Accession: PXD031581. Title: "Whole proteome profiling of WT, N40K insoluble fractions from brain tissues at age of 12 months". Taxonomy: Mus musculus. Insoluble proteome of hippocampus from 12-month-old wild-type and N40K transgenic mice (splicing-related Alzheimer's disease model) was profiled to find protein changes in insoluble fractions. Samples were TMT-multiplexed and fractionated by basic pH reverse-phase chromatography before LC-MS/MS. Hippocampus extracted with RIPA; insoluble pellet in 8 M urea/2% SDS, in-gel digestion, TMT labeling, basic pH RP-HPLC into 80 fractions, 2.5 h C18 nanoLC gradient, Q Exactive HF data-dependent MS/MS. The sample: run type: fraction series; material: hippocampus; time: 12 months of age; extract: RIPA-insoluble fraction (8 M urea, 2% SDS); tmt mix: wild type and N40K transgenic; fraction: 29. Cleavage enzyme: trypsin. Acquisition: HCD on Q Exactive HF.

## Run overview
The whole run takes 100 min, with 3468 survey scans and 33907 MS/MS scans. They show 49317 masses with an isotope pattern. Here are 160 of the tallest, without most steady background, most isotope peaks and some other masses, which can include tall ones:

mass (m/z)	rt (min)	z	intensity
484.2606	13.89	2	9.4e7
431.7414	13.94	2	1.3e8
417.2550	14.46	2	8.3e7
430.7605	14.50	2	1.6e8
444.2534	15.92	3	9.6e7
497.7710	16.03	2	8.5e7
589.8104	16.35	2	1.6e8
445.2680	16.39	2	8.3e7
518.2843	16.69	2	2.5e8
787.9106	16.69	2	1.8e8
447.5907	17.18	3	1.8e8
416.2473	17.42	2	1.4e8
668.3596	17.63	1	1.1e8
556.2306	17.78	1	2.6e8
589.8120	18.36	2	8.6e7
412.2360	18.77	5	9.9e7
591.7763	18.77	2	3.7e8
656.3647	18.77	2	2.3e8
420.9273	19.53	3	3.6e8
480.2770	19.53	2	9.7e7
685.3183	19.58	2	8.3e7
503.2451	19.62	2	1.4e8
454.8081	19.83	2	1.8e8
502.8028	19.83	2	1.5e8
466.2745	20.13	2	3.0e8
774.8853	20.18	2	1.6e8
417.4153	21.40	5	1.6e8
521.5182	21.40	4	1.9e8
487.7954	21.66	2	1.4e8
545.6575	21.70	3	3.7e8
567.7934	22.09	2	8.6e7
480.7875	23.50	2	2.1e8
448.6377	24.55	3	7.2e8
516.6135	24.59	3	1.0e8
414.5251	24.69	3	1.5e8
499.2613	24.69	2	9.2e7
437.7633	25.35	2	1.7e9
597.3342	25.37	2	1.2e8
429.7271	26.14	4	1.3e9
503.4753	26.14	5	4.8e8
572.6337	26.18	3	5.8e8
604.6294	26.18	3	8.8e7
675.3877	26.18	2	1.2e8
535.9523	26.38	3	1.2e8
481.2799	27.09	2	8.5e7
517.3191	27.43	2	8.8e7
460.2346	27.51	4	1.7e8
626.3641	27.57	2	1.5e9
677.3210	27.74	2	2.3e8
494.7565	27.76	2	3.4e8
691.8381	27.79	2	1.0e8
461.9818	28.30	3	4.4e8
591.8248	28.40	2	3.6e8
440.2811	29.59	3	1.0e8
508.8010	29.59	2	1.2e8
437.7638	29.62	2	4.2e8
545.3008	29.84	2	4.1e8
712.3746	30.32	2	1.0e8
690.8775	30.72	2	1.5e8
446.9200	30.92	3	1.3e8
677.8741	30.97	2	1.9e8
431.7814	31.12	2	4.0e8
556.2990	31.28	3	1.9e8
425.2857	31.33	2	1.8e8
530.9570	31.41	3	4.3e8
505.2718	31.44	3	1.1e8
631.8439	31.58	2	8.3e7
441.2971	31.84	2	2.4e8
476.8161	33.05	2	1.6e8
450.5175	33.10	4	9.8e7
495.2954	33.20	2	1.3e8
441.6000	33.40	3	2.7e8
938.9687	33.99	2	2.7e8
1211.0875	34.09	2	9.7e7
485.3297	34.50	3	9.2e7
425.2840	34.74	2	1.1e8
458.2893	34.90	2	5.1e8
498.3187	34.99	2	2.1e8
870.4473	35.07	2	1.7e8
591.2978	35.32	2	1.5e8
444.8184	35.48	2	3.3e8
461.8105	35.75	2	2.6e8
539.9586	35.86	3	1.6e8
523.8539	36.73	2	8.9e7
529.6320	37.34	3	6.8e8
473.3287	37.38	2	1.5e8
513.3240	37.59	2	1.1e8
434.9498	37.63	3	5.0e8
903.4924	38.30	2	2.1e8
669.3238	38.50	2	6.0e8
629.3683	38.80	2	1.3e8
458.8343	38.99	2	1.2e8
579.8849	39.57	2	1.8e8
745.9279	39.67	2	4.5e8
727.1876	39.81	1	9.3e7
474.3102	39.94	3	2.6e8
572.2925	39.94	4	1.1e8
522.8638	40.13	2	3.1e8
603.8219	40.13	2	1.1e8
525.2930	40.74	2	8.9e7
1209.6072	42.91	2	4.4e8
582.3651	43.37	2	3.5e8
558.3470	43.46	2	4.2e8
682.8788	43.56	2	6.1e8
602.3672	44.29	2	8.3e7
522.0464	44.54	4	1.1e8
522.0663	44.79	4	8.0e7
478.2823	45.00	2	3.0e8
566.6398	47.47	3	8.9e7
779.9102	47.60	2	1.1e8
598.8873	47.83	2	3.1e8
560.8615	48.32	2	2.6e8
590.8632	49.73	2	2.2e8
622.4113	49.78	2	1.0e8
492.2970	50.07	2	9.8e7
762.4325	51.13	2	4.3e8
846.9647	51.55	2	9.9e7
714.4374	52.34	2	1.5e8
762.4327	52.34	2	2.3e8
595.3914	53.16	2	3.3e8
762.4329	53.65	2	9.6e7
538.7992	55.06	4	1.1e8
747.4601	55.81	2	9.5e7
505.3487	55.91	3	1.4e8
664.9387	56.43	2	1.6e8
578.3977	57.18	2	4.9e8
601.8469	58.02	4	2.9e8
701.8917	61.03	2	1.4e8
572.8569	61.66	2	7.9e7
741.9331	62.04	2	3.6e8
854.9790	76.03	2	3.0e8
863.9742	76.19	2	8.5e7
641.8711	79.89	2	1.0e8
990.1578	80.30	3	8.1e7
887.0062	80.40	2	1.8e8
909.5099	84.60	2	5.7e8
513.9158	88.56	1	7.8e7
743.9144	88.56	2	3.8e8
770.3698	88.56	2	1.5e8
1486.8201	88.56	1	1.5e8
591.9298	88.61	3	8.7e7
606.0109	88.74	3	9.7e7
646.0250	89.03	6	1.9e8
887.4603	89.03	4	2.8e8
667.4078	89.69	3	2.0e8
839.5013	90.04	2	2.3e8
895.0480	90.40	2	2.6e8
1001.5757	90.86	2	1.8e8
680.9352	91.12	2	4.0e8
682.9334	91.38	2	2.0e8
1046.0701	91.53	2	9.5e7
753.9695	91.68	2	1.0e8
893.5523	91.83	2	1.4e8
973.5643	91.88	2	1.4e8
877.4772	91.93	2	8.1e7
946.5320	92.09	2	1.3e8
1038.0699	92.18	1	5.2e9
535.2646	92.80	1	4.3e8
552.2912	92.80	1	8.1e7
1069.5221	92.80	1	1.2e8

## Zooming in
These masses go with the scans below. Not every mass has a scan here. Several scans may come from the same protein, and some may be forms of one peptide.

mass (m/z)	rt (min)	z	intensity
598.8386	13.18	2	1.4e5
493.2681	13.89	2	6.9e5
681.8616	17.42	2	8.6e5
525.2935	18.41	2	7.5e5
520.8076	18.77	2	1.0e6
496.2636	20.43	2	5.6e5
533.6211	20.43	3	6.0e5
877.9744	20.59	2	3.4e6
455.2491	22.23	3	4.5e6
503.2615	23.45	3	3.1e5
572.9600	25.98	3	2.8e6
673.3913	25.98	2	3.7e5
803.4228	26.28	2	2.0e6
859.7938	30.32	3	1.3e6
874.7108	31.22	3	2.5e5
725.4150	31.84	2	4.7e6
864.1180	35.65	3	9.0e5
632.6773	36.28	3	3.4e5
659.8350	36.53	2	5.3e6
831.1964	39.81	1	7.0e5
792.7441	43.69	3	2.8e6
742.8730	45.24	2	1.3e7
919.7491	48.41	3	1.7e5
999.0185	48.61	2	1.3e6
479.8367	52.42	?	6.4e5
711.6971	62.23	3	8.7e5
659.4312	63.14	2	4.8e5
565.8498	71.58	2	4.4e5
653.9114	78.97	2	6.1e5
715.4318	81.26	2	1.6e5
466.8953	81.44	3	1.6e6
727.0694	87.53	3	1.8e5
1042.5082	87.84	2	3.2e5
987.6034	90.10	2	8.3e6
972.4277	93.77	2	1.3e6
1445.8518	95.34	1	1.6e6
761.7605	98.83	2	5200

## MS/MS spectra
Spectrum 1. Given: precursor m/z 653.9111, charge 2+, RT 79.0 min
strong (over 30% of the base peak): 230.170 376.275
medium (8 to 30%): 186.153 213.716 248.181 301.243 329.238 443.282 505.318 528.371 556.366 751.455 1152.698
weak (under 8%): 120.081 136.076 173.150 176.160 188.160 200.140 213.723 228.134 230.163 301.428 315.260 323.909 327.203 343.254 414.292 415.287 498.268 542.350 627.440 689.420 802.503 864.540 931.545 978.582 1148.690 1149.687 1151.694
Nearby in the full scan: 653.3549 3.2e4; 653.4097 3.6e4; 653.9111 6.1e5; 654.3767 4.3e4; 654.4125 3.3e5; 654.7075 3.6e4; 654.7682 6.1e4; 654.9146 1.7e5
Annotation: 376.275: y1 +K[TMT6plex], 505.318: y2 +E, 751.455: y4 +VF, 864.540: y5 +L, 978.582: y6 +N, 329.238: b1 +[TMT6plex]-V, 443.282: b2 +N, 556.366: b3 +L, 802.503: b5 +VF, 931.545: b6 +E, 301.243: a1, 415.287: a2, 528.371: a3, 200.140: internal NL-CO, 228.134: internal NL, 327.203: internal NLV, 120.081: imm. F, 230.170: intact tag
Possible peptides:
1. [TMT6plex]-VNLVFEK[TMT6plex] (fairly confident)
Protein: Cingulin-like protein 1 (Cgnl1, Q6AW69)

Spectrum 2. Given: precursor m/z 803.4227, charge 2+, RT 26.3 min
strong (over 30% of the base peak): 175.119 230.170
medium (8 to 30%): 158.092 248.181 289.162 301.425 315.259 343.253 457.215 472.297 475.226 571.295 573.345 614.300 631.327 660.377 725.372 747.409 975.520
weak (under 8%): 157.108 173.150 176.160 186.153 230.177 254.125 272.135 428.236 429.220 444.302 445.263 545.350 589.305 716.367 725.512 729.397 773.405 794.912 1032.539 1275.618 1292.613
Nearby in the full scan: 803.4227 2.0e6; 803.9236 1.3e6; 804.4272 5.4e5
Annotation: 175.119: y1 +R, 445.263: y3 +NR, 631.327: y5 +GE, 343.253: b1 +[TMT6plex]-I, 472.297: b2 +E, 573.345: b3 +T, 660.377: b4 +S, 747.409: b5 +S, 975.520: b7 +LD, 1032.539: b8 +G, 1275.618: b10 +EN, 716.367: b11²⁺ +R, 157.108: y1-H2O, 158.092: y1-NH3, 428.236: y3-NH3, 614.300: y5-NH3, 729.397: b5-H2O, 315.259: a1, 444.302: a2, 545.350: a3, 794.912: prec-NH3²⁺, 457.215: internal GENR, 230.170: intact tag
Possible peptides:
1. [TMT6plex]-IETSSLDGENRR (confident)
Protein: Nidogen-2 (Nid2, O88322)

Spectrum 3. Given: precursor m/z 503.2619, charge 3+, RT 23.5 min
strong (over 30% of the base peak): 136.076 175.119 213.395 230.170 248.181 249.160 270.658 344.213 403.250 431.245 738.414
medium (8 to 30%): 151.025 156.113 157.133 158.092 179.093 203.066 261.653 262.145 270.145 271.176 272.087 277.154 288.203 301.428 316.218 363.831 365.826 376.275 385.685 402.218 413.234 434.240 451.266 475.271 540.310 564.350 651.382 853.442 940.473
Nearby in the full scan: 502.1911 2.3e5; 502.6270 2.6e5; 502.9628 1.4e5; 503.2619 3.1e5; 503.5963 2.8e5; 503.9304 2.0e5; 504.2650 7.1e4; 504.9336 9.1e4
Annotation: 175.119: y1 +R, 288.203: y2 +I, 451.266: y3 +Y, 564.350: y4 +I, 651.382: y5 +S, 738.414: y6 +S, 853.442: y7 +D, 940.473: y8 +S, 344.213: b1 +[TMT6plex]-N, 431.245: b2 +S, 385.685: b5²⁺ +HSD, 158.092: y1-NH3, 271.176: y2-NH3, 434.240: y3-NH3, 413.234: b2-H2O, 316.218: a1, 403.250: a2, 540.310: a3, 203.066: internal SD, 249.160: internal IY-CO, 277.154: internal IY, 136.076: imm. Y, 230.170: intact tag
Possible peptides:
1. [TMT6plex]-NSHSDSSIYIR (confident)
Protein: Calmin (Clmn, Q8C5W0)

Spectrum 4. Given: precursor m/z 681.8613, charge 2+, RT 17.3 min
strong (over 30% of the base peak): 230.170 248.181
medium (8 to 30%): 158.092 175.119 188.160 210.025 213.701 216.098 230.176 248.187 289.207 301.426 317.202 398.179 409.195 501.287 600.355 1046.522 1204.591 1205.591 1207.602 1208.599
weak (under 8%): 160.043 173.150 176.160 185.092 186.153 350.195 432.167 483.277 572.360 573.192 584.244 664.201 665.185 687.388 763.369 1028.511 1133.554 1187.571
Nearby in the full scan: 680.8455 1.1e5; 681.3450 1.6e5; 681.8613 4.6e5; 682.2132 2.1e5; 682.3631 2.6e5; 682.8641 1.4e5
Annotation: 175.119: y1 +R, 763.369: y7, 1046.522: y10 +PSV, 317.202: b1 +[TMT6plex]-S, 501.287: b3 +PS, 600.355: b4 +V, 687.388: b5 +S, 158.092: y1-NH3, 1028.511: y10-H2O, 483.277: b3-H2O, 289.207: a1, 572.360: a4, 230.170: intact tag
Possible peptides:
1. [TMT6plex]-SPSVSQSQASR (confident)
Protein: Activity-dependent neuroprotector homeobox protein (Adnp, Q9Z103)

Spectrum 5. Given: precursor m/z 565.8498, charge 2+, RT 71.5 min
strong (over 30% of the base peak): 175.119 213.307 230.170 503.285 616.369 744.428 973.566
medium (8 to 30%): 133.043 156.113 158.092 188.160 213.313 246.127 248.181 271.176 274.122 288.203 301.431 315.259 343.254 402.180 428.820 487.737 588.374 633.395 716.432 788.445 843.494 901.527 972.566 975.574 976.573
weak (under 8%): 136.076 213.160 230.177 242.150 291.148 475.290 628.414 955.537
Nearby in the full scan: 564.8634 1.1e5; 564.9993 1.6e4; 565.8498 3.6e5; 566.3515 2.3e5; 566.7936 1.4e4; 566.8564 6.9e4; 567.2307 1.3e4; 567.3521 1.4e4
Annotation: 175.119: y1 +R, 288.203: y2 +L, 628.414: y5 +LQV, 788.445: y6 +C[Carbamidomethyl], 343.254: b1 +[TMT6plex]-L, 503.285: b2 +C[Carbamidomethyl], 616.369: b3 +L, 744.428: b4 +Q, 843.494: b5 +V, 158.092: y1-NH3, 271.176: y2-NH3, 315.259: a1, 475.290: a2, 588.374: a3, 716.432: a4, 213.160: internal VL, 242.150: internal LQ, 246.127: internal C[Carbamidomethyl]L-CO, 274.122: internal C[Carbamidomethyl]L, 402.180: internal C[Carbamidomethyl]LQ, 133.043: imm. C(cam), 230.170: intact tag
Possible peptides:
1. [TMT6plex]-LC[Carbamidomethyl]LQVLR (confident)
Protein: Ral GTPase-activating protein subunit beta (Ralgapb, Q8BQZ4)

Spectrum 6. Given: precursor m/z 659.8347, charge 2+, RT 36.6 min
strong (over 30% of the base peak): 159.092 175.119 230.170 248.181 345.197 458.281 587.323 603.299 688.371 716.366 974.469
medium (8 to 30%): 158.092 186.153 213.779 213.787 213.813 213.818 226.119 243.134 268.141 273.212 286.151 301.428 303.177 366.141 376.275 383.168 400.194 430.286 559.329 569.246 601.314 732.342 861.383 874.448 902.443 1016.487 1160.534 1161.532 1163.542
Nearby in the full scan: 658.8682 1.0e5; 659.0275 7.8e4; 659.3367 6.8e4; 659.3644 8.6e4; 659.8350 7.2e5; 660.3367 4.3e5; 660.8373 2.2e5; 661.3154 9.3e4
Annotation: 175.119: y1 +R, 303.177: y2 +Q, 603.299: y4 +WN, 732.342: y5 +E, 861.383: y6 +E, 974.469: y7 +L, 345.197: b1 +[TMT6plex]-D, 458.281: b2 +L, 587.323: b3 +E, 716.366: b4 +E, 902.443: b5 +W, 1016.487: b6 +N, 158.092: y1-NH3, 286.151: y2-NH3, 400.194: y3-NH3, 430.286: a2, 559.329: a3, 688.371: a4, 874.448: a5, 243.134: internal LE, 159.092: imm. W, 230.170: intact tag
Possible peptides:
1. [TMT6plex]-DLEEWNQR (confident)
Protein: Clathrin light chain B (Cltb, Q6IRU5)

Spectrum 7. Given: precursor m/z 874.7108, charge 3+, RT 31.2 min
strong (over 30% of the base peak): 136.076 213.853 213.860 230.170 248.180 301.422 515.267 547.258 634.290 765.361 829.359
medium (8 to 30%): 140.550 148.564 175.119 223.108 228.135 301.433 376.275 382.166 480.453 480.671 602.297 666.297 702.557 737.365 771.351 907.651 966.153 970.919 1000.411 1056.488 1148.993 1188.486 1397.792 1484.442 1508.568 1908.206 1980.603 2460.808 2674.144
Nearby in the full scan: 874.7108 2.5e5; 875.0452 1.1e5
Annotation: 175.119: y1 +R, 547.258: y7, 634.290: y8 +S, 771.351: y9 +H, 1000.411: y11 +DN, 1188.486: y13 +GM, 666.297: b4, 829.359: b5 +Y, 1056.488: b7 +LN, 515.267: b3-CH4SO, 602.297: b4-CH4SO, 765.361: b5-CH4SO, 136.076: imm. Y, 230.170: intact tag
Possible peptides:
1. [TMT6plex]-SM[Oxidation]DSYLNQSYGMDNHSGGGGGSR (fairly confident)
Protein: DBIRD complex subunit ZNF326 (Znf326, O88291)

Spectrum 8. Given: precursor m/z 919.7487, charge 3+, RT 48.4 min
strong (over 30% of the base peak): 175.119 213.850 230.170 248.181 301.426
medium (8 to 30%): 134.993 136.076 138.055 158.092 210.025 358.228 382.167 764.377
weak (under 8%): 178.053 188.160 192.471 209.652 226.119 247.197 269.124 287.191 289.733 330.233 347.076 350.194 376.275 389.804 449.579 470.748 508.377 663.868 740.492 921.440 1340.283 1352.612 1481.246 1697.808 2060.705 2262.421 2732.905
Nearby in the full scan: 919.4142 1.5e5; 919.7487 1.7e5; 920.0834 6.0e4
Annotation: 175.119: y1 +R, 921.440: y9, 287.191: b1 +[TMT6plex]-G, 358.228: b2 +A, 764.377: b5 +YQD, 158.092: y1-NH3, 330.233: a2, 136.076: imm. Y, 230.170: intact tag
Possible peptides:
1. [TMT6plex]-GAYQDFNGM[Oxidation]DRDYGPGSYGGLDR as its M+1 isotope (tentative)
2. [TMT6plex]-GAYQDFNGMDRDYGP[Oxidation]GSYGGLDR as its M+1 isotope (doubtful)
Protein: DBIRD complex subunit ZNF326 (Znf326, O88291), if the peptide is right

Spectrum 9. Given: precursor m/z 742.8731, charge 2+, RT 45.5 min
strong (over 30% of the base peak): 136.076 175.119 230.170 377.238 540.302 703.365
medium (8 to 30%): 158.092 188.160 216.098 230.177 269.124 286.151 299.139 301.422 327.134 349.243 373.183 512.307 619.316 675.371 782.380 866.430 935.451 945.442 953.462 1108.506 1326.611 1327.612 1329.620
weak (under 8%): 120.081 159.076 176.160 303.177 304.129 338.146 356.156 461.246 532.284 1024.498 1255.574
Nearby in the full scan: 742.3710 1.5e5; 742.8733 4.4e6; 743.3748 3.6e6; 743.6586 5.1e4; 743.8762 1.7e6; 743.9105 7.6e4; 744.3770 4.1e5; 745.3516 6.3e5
Annotation: 175.119: y1 +R, 303.177: y2 +Q, 461.246: y4 +AS, 532.284: y5 +A, 619.316: y6 +S, 782.380: y7 +Y, 945.442: y8 +Y, 1108.506: y9 +Y, 377.238: b1 +[TMT6plex]-F, 540.302: b2 +Y, 703.365: b3 +Y, 866.430: b4 +Y, 953.462: b5 +S, 1024.498: b6 +A, 158.092: y1-NH3, 286.151: y2-NH3, 373.183: y3-NH3, 935.451: b5-H2O, 349.243: a1, 512.307: a2, 675.371: a3, 159.076: internal SA, 216.098: internal SQ, 299.139: internal YY-CO, 327.134: internal YY, 120.081: imm. F, 136.076: imm. Y, 230.170: intact tag
Possible peptides:
1. [TMT6plex]-FYYYSAASQR (confident)
Protein: Rho GTPase-activating protein 39 (Arhgap39, P59281)

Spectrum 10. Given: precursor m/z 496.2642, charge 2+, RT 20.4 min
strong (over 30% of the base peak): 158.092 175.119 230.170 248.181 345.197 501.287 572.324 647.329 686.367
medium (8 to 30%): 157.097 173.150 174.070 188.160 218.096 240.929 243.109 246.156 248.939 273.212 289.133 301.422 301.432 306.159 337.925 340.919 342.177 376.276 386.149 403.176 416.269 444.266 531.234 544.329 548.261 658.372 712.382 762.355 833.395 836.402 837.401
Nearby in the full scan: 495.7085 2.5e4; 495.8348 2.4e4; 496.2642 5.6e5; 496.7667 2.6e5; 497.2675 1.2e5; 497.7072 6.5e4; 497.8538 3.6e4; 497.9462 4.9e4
Annotation: 175.119: y1 +R, 306.159: y2 +M, 548.261: y5 +GAN, 647.329: y6 +V, 345.197: b1 +[TMT6plex]-D, 444.266: b2 +V, 501.287: b3 +G, 572.324: b4 +A, 686.367: b5 +N, 158.092: y1-NH3, 289.133: y2-NH3, 403.176: y3-NH3, 531.234: y5-NH3, 416.269: a2, 544.329: a4, 658.372: a5, 157.097: internal VG, 243.109: internal GAN, 342.177: internal VGAN, 230.170: intact tag
Possible peptides:
1. [TMT6plex]-DVGANMR (confident)
Protein: Transmembrane and coiled-coil domains protein 2 (Tmcc2, Q80W04)

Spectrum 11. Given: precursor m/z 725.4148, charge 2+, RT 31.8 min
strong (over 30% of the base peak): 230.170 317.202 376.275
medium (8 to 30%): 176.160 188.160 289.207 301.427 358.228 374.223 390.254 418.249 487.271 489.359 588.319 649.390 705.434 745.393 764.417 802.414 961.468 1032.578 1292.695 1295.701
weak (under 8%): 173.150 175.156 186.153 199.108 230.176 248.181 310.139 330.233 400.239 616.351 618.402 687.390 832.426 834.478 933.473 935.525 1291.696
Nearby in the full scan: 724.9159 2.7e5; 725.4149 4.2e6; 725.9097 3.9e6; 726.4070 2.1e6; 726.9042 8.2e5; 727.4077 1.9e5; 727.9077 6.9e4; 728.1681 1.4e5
Annotation: 376.275: y1 +K[TMT6plex], 489.359: y2 +L, 618.402: y3 +E, 705.434: y4 +S, 834.478: y5 +E, 935.525: y6 +T, 1032.578: y7 +P, 317.202: b1 +[TMT6plex]-S, 418.249: b2 +T, 616.351: b4 +PT, 745.393: b5 +E, 832.426: b6 +S, 961.468: b7 +E, 400.239: b2-H2O, 289.207: a1, 390.254: a2, 933.473: a7, 199.108: internal TP, 230.170: intact tag
Possible peptides:
1. [TMT6plex]-STPTESELK[TMT6plex] (confident)
Protein: Trafficking protein particle complex subunit 2-like protein (Trappc2l, Q9JME7)
Probably mixed in: [TMT6plex]-QETVDC[Carbamidomethyl]LK[TMT6plex], charge 2, m/z 725.90; its peaks: 487.271: b2, 588.319: b3, 649.390: y3, 687.390: b4, 764.417: y4, 802.414: b5

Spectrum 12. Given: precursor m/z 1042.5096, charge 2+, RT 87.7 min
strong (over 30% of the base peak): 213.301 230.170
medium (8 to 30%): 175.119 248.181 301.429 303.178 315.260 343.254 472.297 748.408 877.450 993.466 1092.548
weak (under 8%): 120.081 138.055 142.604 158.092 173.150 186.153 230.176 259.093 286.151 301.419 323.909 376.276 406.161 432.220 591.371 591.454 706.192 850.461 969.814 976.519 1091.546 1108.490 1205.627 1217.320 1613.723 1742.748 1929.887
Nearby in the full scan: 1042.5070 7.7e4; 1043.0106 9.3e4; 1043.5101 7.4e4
Annotation: 175.119: y1 +R, 303.178: y2 +Q, 432.220: y3 +E, 993.466: y8, 1108.490: y9 +D, 343.254: b1 +[TMT6plex]-I, 472.297: b2 +E, 748.408: b4 +FE, 877.450: b5 +E, 976.519: b6 +V, 1091.546: b7 +D, 158.092: y1-NH3, 286.151: y2-NH3, 315.260: a1, 591.371: a3, 406.161: internal EFE, 120.081: imm. F, 230.170: intact tag
Possible peptides:
1. [TMT6plex]-IEFEEVDITMSEEQR (confident)
Protein: SH3 domain-binding glutamic acid-rich-like protein 2 (Sh3bgrl2, Q8BG73)

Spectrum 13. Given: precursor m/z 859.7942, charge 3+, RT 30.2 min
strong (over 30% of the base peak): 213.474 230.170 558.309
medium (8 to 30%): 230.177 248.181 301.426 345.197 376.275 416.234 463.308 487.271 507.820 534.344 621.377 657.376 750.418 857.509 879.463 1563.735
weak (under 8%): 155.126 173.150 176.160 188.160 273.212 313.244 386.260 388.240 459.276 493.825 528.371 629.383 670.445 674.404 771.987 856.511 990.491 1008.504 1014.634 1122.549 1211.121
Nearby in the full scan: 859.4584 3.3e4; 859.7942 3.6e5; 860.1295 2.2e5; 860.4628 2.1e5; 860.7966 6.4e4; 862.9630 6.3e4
Annotation: 376.275: y1 +K[TMT6plex], 463.308: y2 +S, 534.344: y3 +A, 621.377: y4 +S, 750.418: y5 +E, 879.463: y6 +E, 1008.504: y7 +E, 1122.549: y8 +N, 1563.735: y12, 345.197: b1 +[TMT6plex]-D, 416.234: b2 +A, 487.271: b3 +A, 558.309: b4 +A, 657.376: b5 +V, 1014.634: b6 +K[TMT6plex], 507.820: b6²⁺, 990.491: y7-H2O, 388.240: a2, 459.276: a3, 629.383: a5, 528.371: internal AVK[TMT6plex], 230.170: intact tag
Possible peptides:
1. [TMT6plex]-DAAAVK[TMT6plex]PTENNEEESASK[TMT6plex] (confident)
Protein: Eukaryotic translation initiation factor 5B (Eif5b, Q05D44)

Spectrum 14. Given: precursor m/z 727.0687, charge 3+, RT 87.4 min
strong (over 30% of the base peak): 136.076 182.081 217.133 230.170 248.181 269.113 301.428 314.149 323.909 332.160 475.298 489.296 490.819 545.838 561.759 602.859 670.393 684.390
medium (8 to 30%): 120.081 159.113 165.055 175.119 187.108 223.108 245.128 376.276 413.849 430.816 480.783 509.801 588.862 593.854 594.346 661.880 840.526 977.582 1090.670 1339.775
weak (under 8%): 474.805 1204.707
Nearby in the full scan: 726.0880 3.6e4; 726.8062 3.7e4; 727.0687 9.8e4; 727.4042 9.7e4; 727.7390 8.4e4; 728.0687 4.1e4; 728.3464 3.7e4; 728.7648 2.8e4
Annotation: 182.081: y1 +Y, 269.113: y2 +S, 840.526: b5, 977.582: b6 +H, 489.296: b6²⁺, 1090.670: b7 +L, 545.838: b7²⁺, 1204.707: b8 +N, 602.859: b8²⁺, 684.390: b9²⁺ +Y, 480.783: b6-NH3²⁺, 593.854: b8-H2O²⁺, 594.346: b8-NH3²⁺, 159.113: internal VS-CO, 187.108: internal VS, 217.133: internal PF-CO, 245.128: internal PF, 314.149: internal PFS-H2O, 332.160: internal PFS, 120.081: imm. F, 136.076: imm. Y, 230.170: intact tag
Possible peptides:
1. [TMT6plex]-RVIQNHLNYPFSIVSY (fairly confident)
Protein: Nidogen-2 (Nid2, O88322)

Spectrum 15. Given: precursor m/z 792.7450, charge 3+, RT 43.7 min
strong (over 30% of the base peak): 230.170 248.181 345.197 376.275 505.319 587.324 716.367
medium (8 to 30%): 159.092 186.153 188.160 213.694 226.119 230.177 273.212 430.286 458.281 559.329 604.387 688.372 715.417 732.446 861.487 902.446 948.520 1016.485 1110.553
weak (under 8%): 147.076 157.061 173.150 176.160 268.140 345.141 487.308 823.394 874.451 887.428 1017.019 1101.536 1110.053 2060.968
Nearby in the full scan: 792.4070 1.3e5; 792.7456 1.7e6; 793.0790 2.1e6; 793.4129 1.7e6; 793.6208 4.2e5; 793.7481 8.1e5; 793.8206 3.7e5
Relative to scan 6, the neutral mass is about 1057.56 Da heavier. Shared peaks include scan 6's b1, b2, b3, b4, b5 and b6.
Annotation: 376.275: y1 +K[TMT6plex], 505.319: y2 +E, 604.387: y3 +V, 732.446: y4 +Q, 861.487: y5 +E, 948.520: y6 +S, 345.197: b1 +[TMT6plex]-D, 458.281: b2 +L, 587.324: b3 +E, 716.367: b4 +E, 902.446: b5 +W, 1016.485: b6 +N, 487.308: y2-H2O, 715.417: y4-NH3, 430.286: a2, 559.329: a3, 688.372: a4, 874.451: a5, 345.141: internal QSE, 159.092: imm. W, 230.170: intact tag
Possible peptides:
1. [TMT6plex]-DLEEWNQRQSEQVEK[TMT6plex] (confident)
Protein: Clathrin light chain B (Cltb, Q6IRU5)

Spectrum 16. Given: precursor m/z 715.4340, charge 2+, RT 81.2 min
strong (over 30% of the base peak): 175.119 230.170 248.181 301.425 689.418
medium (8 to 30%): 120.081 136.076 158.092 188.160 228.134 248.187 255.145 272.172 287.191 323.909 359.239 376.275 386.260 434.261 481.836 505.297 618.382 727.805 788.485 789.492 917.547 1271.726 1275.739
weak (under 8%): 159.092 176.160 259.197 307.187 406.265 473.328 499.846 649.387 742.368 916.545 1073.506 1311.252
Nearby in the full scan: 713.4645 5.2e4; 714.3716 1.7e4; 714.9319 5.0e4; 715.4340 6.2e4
Annotation: 175.119: y1 +R, 272.172: y2 +P, 287.191: b1 +[TMT6plex]-G, 434.261: b2 +F, 505.297: b3 +A, 618.382: b4 +L, 689.418: b5 +A, 788.485: b6 +V, 916.545: b7 +Q, 158.092: y1-NH3, 255.145: y2-NH3, 259.197: a1, 406.265: a2, 120.081: imm. F, 230.170: intact tag, 789.492: b6 M+1, 917.547: b7 M+1
Possible peptides:
1. [TMT6plex]-GFALAVQQLPR as its M+1 isotope (confident)
Protein: Cytoplasmic dynein 2 intermediate chain 2 (Dync2i2, Q5U4F6)

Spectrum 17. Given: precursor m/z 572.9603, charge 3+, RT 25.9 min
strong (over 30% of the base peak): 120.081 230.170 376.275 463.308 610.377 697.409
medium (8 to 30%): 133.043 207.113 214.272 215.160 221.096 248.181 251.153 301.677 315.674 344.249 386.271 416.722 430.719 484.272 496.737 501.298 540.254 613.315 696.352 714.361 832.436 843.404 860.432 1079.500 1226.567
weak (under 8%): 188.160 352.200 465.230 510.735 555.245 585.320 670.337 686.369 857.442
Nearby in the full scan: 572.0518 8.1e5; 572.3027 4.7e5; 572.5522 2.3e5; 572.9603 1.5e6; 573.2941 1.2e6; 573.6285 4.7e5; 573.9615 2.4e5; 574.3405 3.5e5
Annotation: none
Possible peptides: no reliable match

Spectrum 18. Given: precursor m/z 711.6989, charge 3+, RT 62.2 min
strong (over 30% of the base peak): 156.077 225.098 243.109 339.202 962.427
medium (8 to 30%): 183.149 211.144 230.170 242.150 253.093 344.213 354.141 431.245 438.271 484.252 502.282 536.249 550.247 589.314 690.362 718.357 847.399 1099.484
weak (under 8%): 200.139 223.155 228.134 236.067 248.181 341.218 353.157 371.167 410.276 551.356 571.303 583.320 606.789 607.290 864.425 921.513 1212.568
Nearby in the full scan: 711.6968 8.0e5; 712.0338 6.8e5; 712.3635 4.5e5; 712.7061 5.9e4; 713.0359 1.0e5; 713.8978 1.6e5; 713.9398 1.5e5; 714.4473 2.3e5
Annotation: 156.077: y1 +H, 243.109: y2 +S, 371.167: y3 +Q, 484.252: y4 +L, 583.320: y5 +V, 921.513: y8 +PLQ, 344.213: b1 +[TMT6plex]-N, 431.245: b2 +S, 502.282: b3 +A, 589.314: b4 +S, 718.357: b5 +E, 847.399: b6 +E, 962.427: b7 +D, 1099.484: b8 +H, 550.247: b8²⁺, 1212.568: b9 +L, 606.789: b9²⁺, 225.098: y2-H2O, 353.157: y3-H2O, 354.141: y3-NH3, 571.303: b4-H2O, 690.362: a5, 183.149: internal LP-CO, 200.139: internal QV-CO, 211.144: internal LP, 228.134: internal QV, 242.150: internal LQ, 253.093: internal DH, 339.202: internal PLQ, 341.218: internal LQV, 438.271: internal PLQV, 551.356: internal PLQVL, 230.170: intact tag, 607.290: b9²⁺ M+1
Possible peptides:
1. [TMT6plex]-NSASEEDHLPLQVLQSH (confident)
Protein: Transient receptor potential cation channel subfamily V member 2 (Trpv2, Q9WTR1)

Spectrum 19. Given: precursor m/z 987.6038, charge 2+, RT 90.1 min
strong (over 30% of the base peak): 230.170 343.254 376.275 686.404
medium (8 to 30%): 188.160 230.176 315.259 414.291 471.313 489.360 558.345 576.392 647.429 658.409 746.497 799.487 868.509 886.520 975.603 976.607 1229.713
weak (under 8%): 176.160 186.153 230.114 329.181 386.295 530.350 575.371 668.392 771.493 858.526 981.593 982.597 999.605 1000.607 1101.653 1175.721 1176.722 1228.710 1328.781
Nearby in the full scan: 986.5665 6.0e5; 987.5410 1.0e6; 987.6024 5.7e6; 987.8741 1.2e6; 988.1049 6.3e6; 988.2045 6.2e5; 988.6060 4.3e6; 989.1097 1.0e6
Annotation: 376.275: y1 +K[TMT6plex], 489.360: y2 +I, 576.392: y3 +S, 647.429: y4 +A, 746.497: y5 +V, 975.603: y7 +TQ, 1175.721: y9 +SI, 343.254: b1 +[TMT6plex]-L, 414.291: b2 +A, 471.313: b3 +G, 558.345: b4 +S, 686.404: b5 +Q, 799.487: b6 +L, 886.520: b7 +S, 999.605: b8 +I, 1228.710: b10 +TQ, 668.392: b5-H2O, 868.509: b7-H2O, 981.593: b8-H2O, 315.259: a1, 386.295: a2, 530.350: a4, 658.409: a5, 771.493: a6, 858.526: a7, 230.114: internal TQ, 329.181: internal SQL, 230.170: intact tag, 976.607: y7 M+1, 982.597: b8-H2O M+1, 1000.607: b8 M+1, 1176.722: y9 M+1
Possible peptides:
1. [TMT6plex]-LAGSQLSITQVASIK[TMT6plex] (confident)
Protein: RAS protein activator like 2 (Rasal2, E9PW37)

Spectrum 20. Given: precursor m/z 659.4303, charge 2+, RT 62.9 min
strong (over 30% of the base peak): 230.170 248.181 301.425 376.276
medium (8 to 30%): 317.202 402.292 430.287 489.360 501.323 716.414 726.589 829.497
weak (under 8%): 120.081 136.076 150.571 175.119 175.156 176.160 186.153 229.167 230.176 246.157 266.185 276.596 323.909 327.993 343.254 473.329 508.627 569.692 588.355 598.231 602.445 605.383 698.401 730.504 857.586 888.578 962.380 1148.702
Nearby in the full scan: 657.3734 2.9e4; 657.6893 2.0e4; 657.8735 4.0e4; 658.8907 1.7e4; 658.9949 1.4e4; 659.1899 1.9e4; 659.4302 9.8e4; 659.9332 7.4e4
Annotation: 376.276: y1 +K[TMT6plex], 489.360: y2 +I, 602.445: y3 +L, 730.504: y4 +Q, 888.578: y6 +AS, 317.202: b1 +[TMT6plex]-S, 430.287: b2 +L, 501.323: b3 +A, 588.355: b4 +S, 716.414: b5 +Q, 829.497: b6 +L, 698.401: b5-H2O, 402.292: a2, 473.329: a3, 230.170: intact tag
Possible peptides:
1. [TMT6plex]-SLASQLIK[TMT6plex] (confident)
Protein: HEAT repeat-containing protein 1 (Heatr1, G3X9B1)

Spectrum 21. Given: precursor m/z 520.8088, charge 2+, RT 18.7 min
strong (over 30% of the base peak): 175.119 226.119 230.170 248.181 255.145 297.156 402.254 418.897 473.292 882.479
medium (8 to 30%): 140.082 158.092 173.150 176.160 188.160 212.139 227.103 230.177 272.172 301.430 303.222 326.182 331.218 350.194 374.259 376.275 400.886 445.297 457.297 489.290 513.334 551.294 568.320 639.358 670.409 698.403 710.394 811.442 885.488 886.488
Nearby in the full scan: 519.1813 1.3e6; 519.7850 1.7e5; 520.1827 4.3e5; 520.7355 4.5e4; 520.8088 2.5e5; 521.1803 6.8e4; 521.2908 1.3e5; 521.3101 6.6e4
Annotation: 175.119: y1 +R, 272.172: y2 +P, 568.320: y5 +PQA, 639.358: y6 +A, 710.394: y7 +A, 331.218: b1 +[TMT6plex]-T, 402.254: b2 +A, 473.292: b3 +A, 698.403: b5 +PQ, 158.092: y1-NH3, 255.145: y2-NH3, 326.182: y3-NH3, 551.294: y5-NH3, 303.222: a1, 374.259: a2, 445.297: a3, 670.409: a5, 226.119: internal PQ, 297.156: internal APQ, 230.170: intact tag
Possible peptides:
1. [TMT6plex]-TAAPQAPR (confident)
Protein: Coiled-coil domain-containing protein 97 (Ccdc97, Q9DBT3)

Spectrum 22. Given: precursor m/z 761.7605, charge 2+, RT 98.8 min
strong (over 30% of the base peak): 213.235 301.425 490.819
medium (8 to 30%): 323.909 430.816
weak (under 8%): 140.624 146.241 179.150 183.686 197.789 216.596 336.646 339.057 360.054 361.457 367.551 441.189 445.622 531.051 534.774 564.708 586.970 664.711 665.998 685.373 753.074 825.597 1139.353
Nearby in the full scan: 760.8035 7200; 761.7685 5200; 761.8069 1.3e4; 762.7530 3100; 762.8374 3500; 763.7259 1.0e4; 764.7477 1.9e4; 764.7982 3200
Annotation: none
Possible peptides: no confident match

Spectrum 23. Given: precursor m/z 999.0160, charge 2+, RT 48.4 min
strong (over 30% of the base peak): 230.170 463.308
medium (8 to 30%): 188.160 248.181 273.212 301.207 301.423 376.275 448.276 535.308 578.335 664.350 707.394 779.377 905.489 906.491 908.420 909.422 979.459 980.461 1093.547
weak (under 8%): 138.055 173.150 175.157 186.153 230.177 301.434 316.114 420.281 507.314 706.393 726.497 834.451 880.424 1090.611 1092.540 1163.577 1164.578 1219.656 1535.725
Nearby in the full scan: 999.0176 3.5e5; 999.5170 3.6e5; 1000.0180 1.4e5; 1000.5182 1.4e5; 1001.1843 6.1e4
Annotation: 376.275: y1 +K[TMT6plex], 463.308: y2 +S, 578.335: y3 +D, 706.393: y4 +Q, 834.451: y5 +Q, 905.489: y6 +A, 301.207: b1 +[TMT6plex]-A, 448.276: b2 +F, 535.308: b3 +S, 664.350: b4 +E, 779.377: b5 +D, 908.420: b6 +E, 979.459: b7 +A, 1092.540: b8 +L, 1163.577: b9 +A, 273.212: a1, 420.281: a2, 507.314: a3, 880.424: a6, 316.114: internal DEA, 230.170: intact tag, 906.491: y6 M+1, 909.422: b6 M+1
Possible peptides:
1. [TMT6plex]-AFSEDEALAQQDSK[TMT6plex] (confident)
Protein: Rho GTPase-activating protein 39 (Arhgap39, P59281)

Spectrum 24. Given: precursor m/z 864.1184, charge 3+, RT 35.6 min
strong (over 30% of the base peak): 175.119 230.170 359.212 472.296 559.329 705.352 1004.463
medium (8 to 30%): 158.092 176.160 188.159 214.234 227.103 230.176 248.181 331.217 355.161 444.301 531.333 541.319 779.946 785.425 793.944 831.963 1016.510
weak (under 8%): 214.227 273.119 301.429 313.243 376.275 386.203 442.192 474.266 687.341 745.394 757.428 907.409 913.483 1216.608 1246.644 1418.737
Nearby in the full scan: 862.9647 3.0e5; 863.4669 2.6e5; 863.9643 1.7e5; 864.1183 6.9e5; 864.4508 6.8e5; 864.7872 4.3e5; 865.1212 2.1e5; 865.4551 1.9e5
Annotation: 175.119: y1 +R, 474.266: y4 +ALD, 705.352: y7 +GSS, 907.409: y9 +SD, 1004.463: y10 +P, 1418.737: y12 +GK[TMT6plex], 745.394: y13²⁺ +A, 1016.510: y18²⁺, 359.212: b1 +[TMT6plex]-E, 472.296: b2 +L, 559.329: b3 +S, 785.425: b5 +PE, 913.483: b6 +Q, 793.944: b11²⁺, 158.092: y1-NH3, 273.119: y2-NH3, 386.203: y3-NH3, 687.341: y7-H2O, 541.319: b3-H2O, 331.217: a1, 444.301: a2, 531.333: a3, 757.428: a5, 227.103: internal PE, 355.161: internal PEQ, 442.192: internal SPEQ, 230.170: intact tag
Possible peptides:
1. [TMT6plex]-ELSPEQSTAGK[TMT6plex]PSDGSSALDR (confident)
Protein: Guanine nucleotide-binding protein-like 3 (Gnl3, Q8CI11)

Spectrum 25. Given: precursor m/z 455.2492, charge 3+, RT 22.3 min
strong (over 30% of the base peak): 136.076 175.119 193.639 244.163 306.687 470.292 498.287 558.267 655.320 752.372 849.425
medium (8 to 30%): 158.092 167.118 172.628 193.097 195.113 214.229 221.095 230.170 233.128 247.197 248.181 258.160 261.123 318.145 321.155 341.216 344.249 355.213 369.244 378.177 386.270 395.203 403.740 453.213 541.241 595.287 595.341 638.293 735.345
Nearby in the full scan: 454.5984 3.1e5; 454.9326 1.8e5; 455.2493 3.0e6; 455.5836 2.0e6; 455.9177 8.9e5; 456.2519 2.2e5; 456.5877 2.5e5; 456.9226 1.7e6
Annotation: 175.119: y1 +R, 395.203: y3 +GY, 558.267: y4 +Y, 655.320: y5 +P, 752.372: y6 +P, 849.425: y7 +P, 386.270: b1 +[TMT6plex]-R, 193.639: b1²⁺, 258.160: b2²⁺ +E, 306.687: b3²⁺ +P, 355.213: b4²⁺ +P, 403.740: b5²⁺ +P, 158.092: y1-NH3, 321.155: y2-NH3, 378.177: y3-NH3, 541.241: y4-NH3, 638.293: y5-NH3, 735.345: y6-NH3, 498.287: b2-NH3, 595.341: b3-NH3, 167.118: internal PP-CO, 195.113: internal PP, 233.128: internal PY-CO, 261.123: internal PY, 318.145: internal PYG, 136.076: imm. Y, 230.170: intact tag
Possible peptides:
1. [TMT6plex]-REPPPYGYR (confident)
Protein: SNW domain-containing protein 1 (Snw1, Q9CSN1)

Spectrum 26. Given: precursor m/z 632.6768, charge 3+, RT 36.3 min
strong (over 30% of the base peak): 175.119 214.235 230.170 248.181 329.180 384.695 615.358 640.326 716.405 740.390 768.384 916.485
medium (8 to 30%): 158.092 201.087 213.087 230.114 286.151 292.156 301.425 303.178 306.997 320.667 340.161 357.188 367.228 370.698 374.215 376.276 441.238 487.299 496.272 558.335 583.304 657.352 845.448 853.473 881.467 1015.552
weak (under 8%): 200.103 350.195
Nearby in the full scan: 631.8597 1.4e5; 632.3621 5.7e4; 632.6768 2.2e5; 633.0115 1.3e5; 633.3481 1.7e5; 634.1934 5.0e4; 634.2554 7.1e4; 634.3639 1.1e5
Annotation: 175.119: y1 +R, 303.178: y2 +Q, 374.215: y3 +A, 487.299: y4 +L, 558.335: y5 +A, 615.358: y6 +G, 716.405: y7 +T, 845.448: y8 +E, 916.485: y9 +A, 1015.552: y10 +V, 367.228: b1 +[TMT6plex]-H, 496.272: b2 +E, 583.304: b3 +S, 292.156: b3²⁺, 640.326: b4 +G, 320.667: b4²⁺, 768.384: b5 +Q, 384.695: b5²⁺, 881.467: b6 +L, 441.238: b6²⁺, 158.092: y1-NH3, 286.151: y2-NH3, 357.188: y3-NH3, 350.195: y7-NH3²⁺, 740.390: a5, 853.473: a6, 200.103: internal AQ, 201.087: internal AE, 230.114: internal TGA, 230.170: intact tag
Possible peptides:
1. [TMT6plex]-HESGQLVAETGALAQR (confident)
Protein: Tektin-4 (Tekt4, Q149S1)

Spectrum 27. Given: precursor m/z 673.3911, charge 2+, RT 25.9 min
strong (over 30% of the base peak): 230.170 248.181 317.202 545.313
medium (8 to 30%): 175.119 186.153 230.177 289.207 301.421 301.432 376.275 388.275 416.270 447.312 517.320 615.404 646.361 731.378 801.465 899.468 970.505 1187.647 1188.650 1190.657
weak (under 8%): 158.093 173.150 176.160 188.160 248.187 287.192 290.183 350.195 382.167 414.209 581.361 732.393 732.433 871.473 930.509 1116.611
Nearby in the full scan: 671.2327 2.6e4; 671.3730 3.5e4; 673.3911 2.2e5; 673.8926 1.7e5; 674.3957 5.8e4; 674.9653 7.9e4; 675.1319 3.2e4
Annotation: 376.275: y1 +K[TMT6plex], 447.312: y2 +A, 615.404: y4 +PA, 801.465: y6 +EG, 930.509: y7 +E, 317.202: b1 +[TMT6plex]-S, 416.270: b2 +V, 545.313: b3 +E, 731.378: b5 +EG, 899.468: b7 +PA, 970.505: b8 +A, 289.207: a1, 388.275: a2, 517.320: a3, 871.473: a7, 230.170: intact tag
Possible peptides:
1. [TMT6plex]-SVEEGPAAK[TMT6plex] (confident)
Protein: MKIAA0218 protein (Tatdn2, Q571H2)

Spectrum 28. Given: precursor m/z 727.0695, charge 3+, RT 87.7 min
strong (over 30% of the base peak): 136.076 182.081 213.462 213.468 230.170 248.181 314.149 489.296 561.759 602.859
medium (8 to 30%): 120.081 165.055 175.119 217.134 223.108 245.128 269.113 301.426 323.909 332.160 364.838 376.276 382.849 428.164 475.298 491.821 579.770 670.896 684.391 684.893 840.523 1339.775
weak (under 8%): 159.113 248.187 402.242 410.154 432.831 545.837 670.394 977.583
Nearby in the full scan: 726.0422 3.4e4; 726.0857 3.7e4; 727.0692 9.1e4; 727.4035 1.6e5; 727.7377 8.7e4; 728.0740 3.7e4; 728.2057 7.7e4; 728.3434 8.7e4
The same precursor as scan 14 and at about the same time. Shared peaks include that scan's b5, b6, b6²⁺, b7²⁺, b8²⁺, b9²⁺, y1 and y2.
Annotation: 182.081: y1 +Y, 269.113: y2 +S, 840.523: b5, 977.583: b6 +H, 489.296: b6²⁺, 545.837: b7²⁺ +L, 602.859: b8²⁺ +N, 684.391: b9²⁺ +Y, 314.149: internal PFS-H2O, 332.160: internal PFS, 120.081: imm. F, 136.076: imm. Y, 230.170: intact tag, 684.893: b9²⁺ M+1
Possible peptides:
1. [TMT6plex]-RVIQNHLNYPFSIVSY (fairly confident)
Protein: Nidogen-2 (Nid2, O88322)

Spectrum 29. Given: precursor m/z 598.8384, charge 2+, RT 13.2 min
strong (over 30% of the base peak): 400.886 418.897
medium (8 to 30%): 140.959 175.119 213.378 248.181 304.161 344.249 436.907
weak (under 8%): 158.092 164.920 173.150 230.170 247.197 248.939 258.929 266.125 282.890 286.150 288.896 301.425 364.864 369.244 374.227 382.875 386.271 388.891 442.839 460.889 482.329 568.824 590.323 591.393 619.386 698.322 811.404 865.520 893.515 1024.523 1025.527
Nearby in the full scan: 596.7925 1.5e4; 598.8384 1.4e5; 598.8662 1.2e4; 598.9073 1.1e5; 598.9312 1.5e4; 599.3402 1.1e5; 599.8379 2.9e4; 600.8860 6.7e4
Annotation: 175.119: y1 +R, 304.161: y2 +E, 698.322: y5 +HQE, 811.404: y6 +I, 386.271: b1 +[TMT6plex]-R, 893.515: b5, 158.092: y1-NH3, 286.150: y2-H2O, 482.329: b2-NH3, 619.386: b3-NH3, 374.227: b4-NH3²⁺, 865.520: a5, 590.323: prec-NH3²⁺, 230.170: intact tag
Possible peptides:
1. [TMT6plex]-RIHQEER (confident)
Protein: Septin-10 (Septin10, Q8C650)

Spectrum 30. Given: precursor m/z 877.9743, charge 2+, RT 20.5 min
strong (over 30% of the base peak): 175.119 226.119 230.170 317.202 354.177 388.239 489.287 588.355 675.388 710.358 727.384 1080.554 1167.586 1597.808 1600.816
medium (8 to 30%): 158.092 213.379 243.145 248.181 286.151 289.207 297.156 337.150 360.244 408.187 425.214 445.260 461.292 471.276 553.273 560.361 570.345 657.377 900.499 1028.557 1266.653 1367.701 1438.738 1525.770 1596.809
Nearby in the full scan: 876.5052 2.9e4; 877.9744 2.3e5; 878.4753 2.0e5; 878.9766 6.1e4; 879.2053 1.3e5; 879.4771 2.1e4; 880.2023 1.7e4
Annotation: 175.119: y1 +R, 727.384: y6, 1080.554: y9 +PQQ, 1167.586: y10 +S, 1266.653: y11 +V, 1367.701: y12 +T, 1438.738: y13 +A, 317.202: b1 +[TMT6plex]-S, 388.239: b2 +A, 489.287: b3 +T, 588.355: b4 +V, 675.388: b5 +S, 900.499: b7 +PQ, 1028.557: b8 +Q, 158.092: y1-NH3, 286.151: y2-NH3, 710.358: y6-NH3, 471.276: b3-H2O, 570.345: b4-H2O, 657.377: b5-H2O, 289.207: a1, 360.244: a2, 461.292: a3, 560.361: a4, 226.119: internal PQ, 297.156: internal PQA, 354.177: internal PQQ, 425.214: internal QPQA, 553.273: internal PQAQQ, 230.170: intact tag
Possible peptides:
1. [TMT6plex]-SATVSPQQPQAQQR (confident)
Protein: Sorbin and SH3 domain-containing protein 1 (Sorbs1, Q62417)

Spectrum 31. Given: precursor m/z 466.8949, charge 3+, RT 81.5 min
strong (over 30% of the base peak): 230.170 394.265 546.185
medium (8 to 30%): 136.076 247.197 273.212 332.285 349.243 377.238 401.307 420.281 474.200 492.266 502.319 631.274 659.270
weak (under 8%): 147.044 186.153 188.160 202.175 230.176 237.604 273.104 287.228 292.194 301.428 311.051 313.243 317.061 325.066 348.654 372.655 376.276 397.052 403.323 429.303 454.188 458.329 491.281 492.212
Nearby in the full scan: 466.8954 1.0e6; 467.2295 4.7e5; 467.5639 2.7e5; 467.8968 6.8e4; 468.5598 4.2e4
Annotation: none
Possible peptides: none found

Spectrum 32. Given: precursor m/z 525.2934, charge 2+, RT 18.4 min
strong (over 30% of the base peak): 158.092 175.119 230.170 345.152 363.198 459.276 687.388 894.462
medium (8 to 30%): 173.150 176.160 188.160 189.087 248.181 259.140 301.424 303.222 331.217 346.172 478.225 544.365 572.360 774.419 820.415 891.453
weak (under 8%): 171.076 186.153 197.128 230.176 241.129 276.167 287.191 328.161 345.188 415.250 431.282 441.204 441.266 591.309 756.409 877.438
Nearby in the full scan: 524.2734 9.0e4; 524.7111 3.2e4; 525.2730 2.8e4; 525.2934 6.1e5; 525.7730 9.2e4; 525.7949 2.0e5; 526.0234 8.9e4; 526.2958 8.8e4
Annotation: 175.119: y1 +R, 276.167: y2 +T, 363.198: y3 +S, 478.225: y4 +D, 591.309: y5 +L, 331.217: b1 +[TMT6plex]-T, 459.276: b2 +Q, 572.360: b3 +L, 687.388: b4 +D, 774.419: b5 +S, 158.092: y1-NH3, 259.140: y2-NH3, 345.188: y3-H2O, 346.172: y3-NH3, 441.266: b2-H2O, 756.409: b5-H2O, 303.222: a1, 431.282: a2, 544.365: a3, 171.076: internal ST-H2O, 189.087: internal ST, 230.170: intact tag
Possible peptides:
1. [TMT6plex]-TQLDSTR (confident)
Protein: Tektin-4 (Tekt4, Q149S1)

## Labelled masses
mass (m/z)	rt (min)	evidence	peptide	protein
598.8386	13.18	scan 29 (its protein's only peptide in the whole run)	[TMT6plex]-RIHQEER	Septin10 (rests on one peptide)
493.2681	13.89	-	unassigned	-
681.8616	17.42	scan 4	[TMT6plex]-SPSVSQSQASR	Adnp
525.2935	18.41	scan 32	[TMT6plex]-TQLDSTR	Tekt4
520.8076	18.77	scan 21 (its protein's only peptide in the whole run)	[TMT6plex]-TAAPQAPR	Ccdc97 (rests on one peptide)
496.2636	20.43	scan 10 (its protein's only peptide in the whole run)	[TMT6plex]-DVGANMR	Tmcc2 (rests on one peptide)
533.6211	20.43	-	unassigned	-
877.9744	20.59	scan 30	[TMT6plex]-SATVSPQQPQAQQR	Sorbs1
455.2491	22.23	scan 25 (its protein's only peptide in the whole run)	[TMT6plex]-REPPPYGYR	Snw1 (rests on one peptide)
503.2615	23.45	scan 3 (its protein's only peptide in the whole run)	[TMT6plex]-NSHSDSSIYIR	Clmn (rests on one peptide)
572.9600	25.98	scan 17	unassigned	-
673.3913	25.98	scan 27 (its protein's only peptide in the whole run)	[TMT6plex]-SVEEGPAAK[TMT6plex]	Tatdn2 (rests on one peptide)
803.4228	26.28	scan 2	[TMT6plex]-IETSSLDGENRR	Nid2
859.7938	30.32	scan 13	[TMT6plex]-DAAAVK[TMT6plex]PTENNEEESASK[TMT6plex]	Eif5b
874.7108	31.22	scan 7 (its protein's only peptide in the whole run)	[TMT6plex]-SM[Oxidation]DSYLNQSYGMDNHSGGGGGSR	Znf326 (rests on one peptide)
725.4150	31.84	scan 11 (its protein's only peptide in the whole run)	[TMT6plex]-STPTESELK[TMT6plex]	Trappc2l (rests on one peptide)
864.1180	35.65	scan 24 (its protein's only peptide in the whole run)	[TMT6plex]-ELSPEQSTAGK[TMT6plex]PSDGSSALDR	Gnl3 (rests on one peptide)
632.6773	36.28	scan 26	[TMT6plex]-HESGQLVAETGALAQR	Tekt4
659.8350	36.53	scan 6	[TMT6plex]-DLEEWNQR	Cltb
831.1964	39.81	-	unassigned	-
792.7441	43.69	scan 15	[TMT6plex]-DLEEWNQRQSEQVEK[TMT6plex]	Cltb
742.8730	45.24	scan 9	[TMT6plex]-FYYYSAASQR	Arhgap39
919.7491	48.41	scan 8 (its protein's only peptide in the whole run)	[TMT6plex]-GAYQDFNGM[Oxidation]DRDYGPGSYGGLDR as its M+1 isotope (uncertain)	Znf326, if the peptide is right (rests on one peptide)
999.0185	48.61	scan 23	[TMT6plex]-AFSEDEALAQQDSK[TMT6plex]	Arhgap39
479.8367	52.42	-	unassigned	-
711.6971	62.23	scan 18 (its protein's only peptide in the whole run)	[TMT6plex]-NSASEEDHLPLQVLQSH	Trpv2 (rests on one peptide)
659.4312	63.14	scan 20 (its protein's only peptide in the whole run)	[TMT6plex]-SLASQLIK[TMT6plex]	Heatr1 (rests on one peptide)
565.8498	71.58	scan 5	[TMT6plex]-LC[Carbamidomethyl]LQVLR	Ralgapb
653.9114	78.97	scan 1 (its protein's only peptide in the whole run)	[TMT6plex]-VNLVFEK[TMT6plex]	Cgnl1 (rests on one peptide)
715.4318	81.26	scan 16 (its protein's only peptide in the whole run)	[TMT6plex]-GFALAVQQLPR as its M+1 isotope	Dync2i2 (rests on one peptide)
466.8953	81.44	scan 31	unassigned	-
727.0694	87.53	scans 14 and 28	[TMT6plex]-RVIQNHLNYPFSIVSY	Nid2
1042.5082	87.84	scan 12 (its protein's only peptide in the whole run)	[TMT6plex]-IEFEEVDITMSEEQR	Sh3bgrl2 (rests on one peptide)
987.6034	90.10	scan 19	[TMT6plex]-LAGSQLSITQVASIK[TMT6plex]	Rasal2
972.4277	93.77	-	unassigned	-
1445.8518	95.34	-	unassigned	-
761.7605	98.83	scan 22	unassigned	-

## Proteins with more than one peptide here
- Scans 2, 14 and 28: 2 peptides of Nidogen-2 (Nid2, O88322). These scans cover residues 1283-1294 and 1337-1352 of its 1403 residues.
- Scans 6 and 15: 2 peptides of Clathrin light chain B (Cltb, Q6IRU5). These scans cover residues 135-149 of its 229 residues.
- Scans 9 and 23: 2 peptides of Rho GTPase-activating protein 39 (Arhgap39, P59281). These scans cover residues 80-89 and 595-608 of its 1107 residues.
- Scans 26 and 32: 2 peptides of Tektin-4 (Tekt4, Q149S1). These scans cover residues 79-101 of its 447 residues.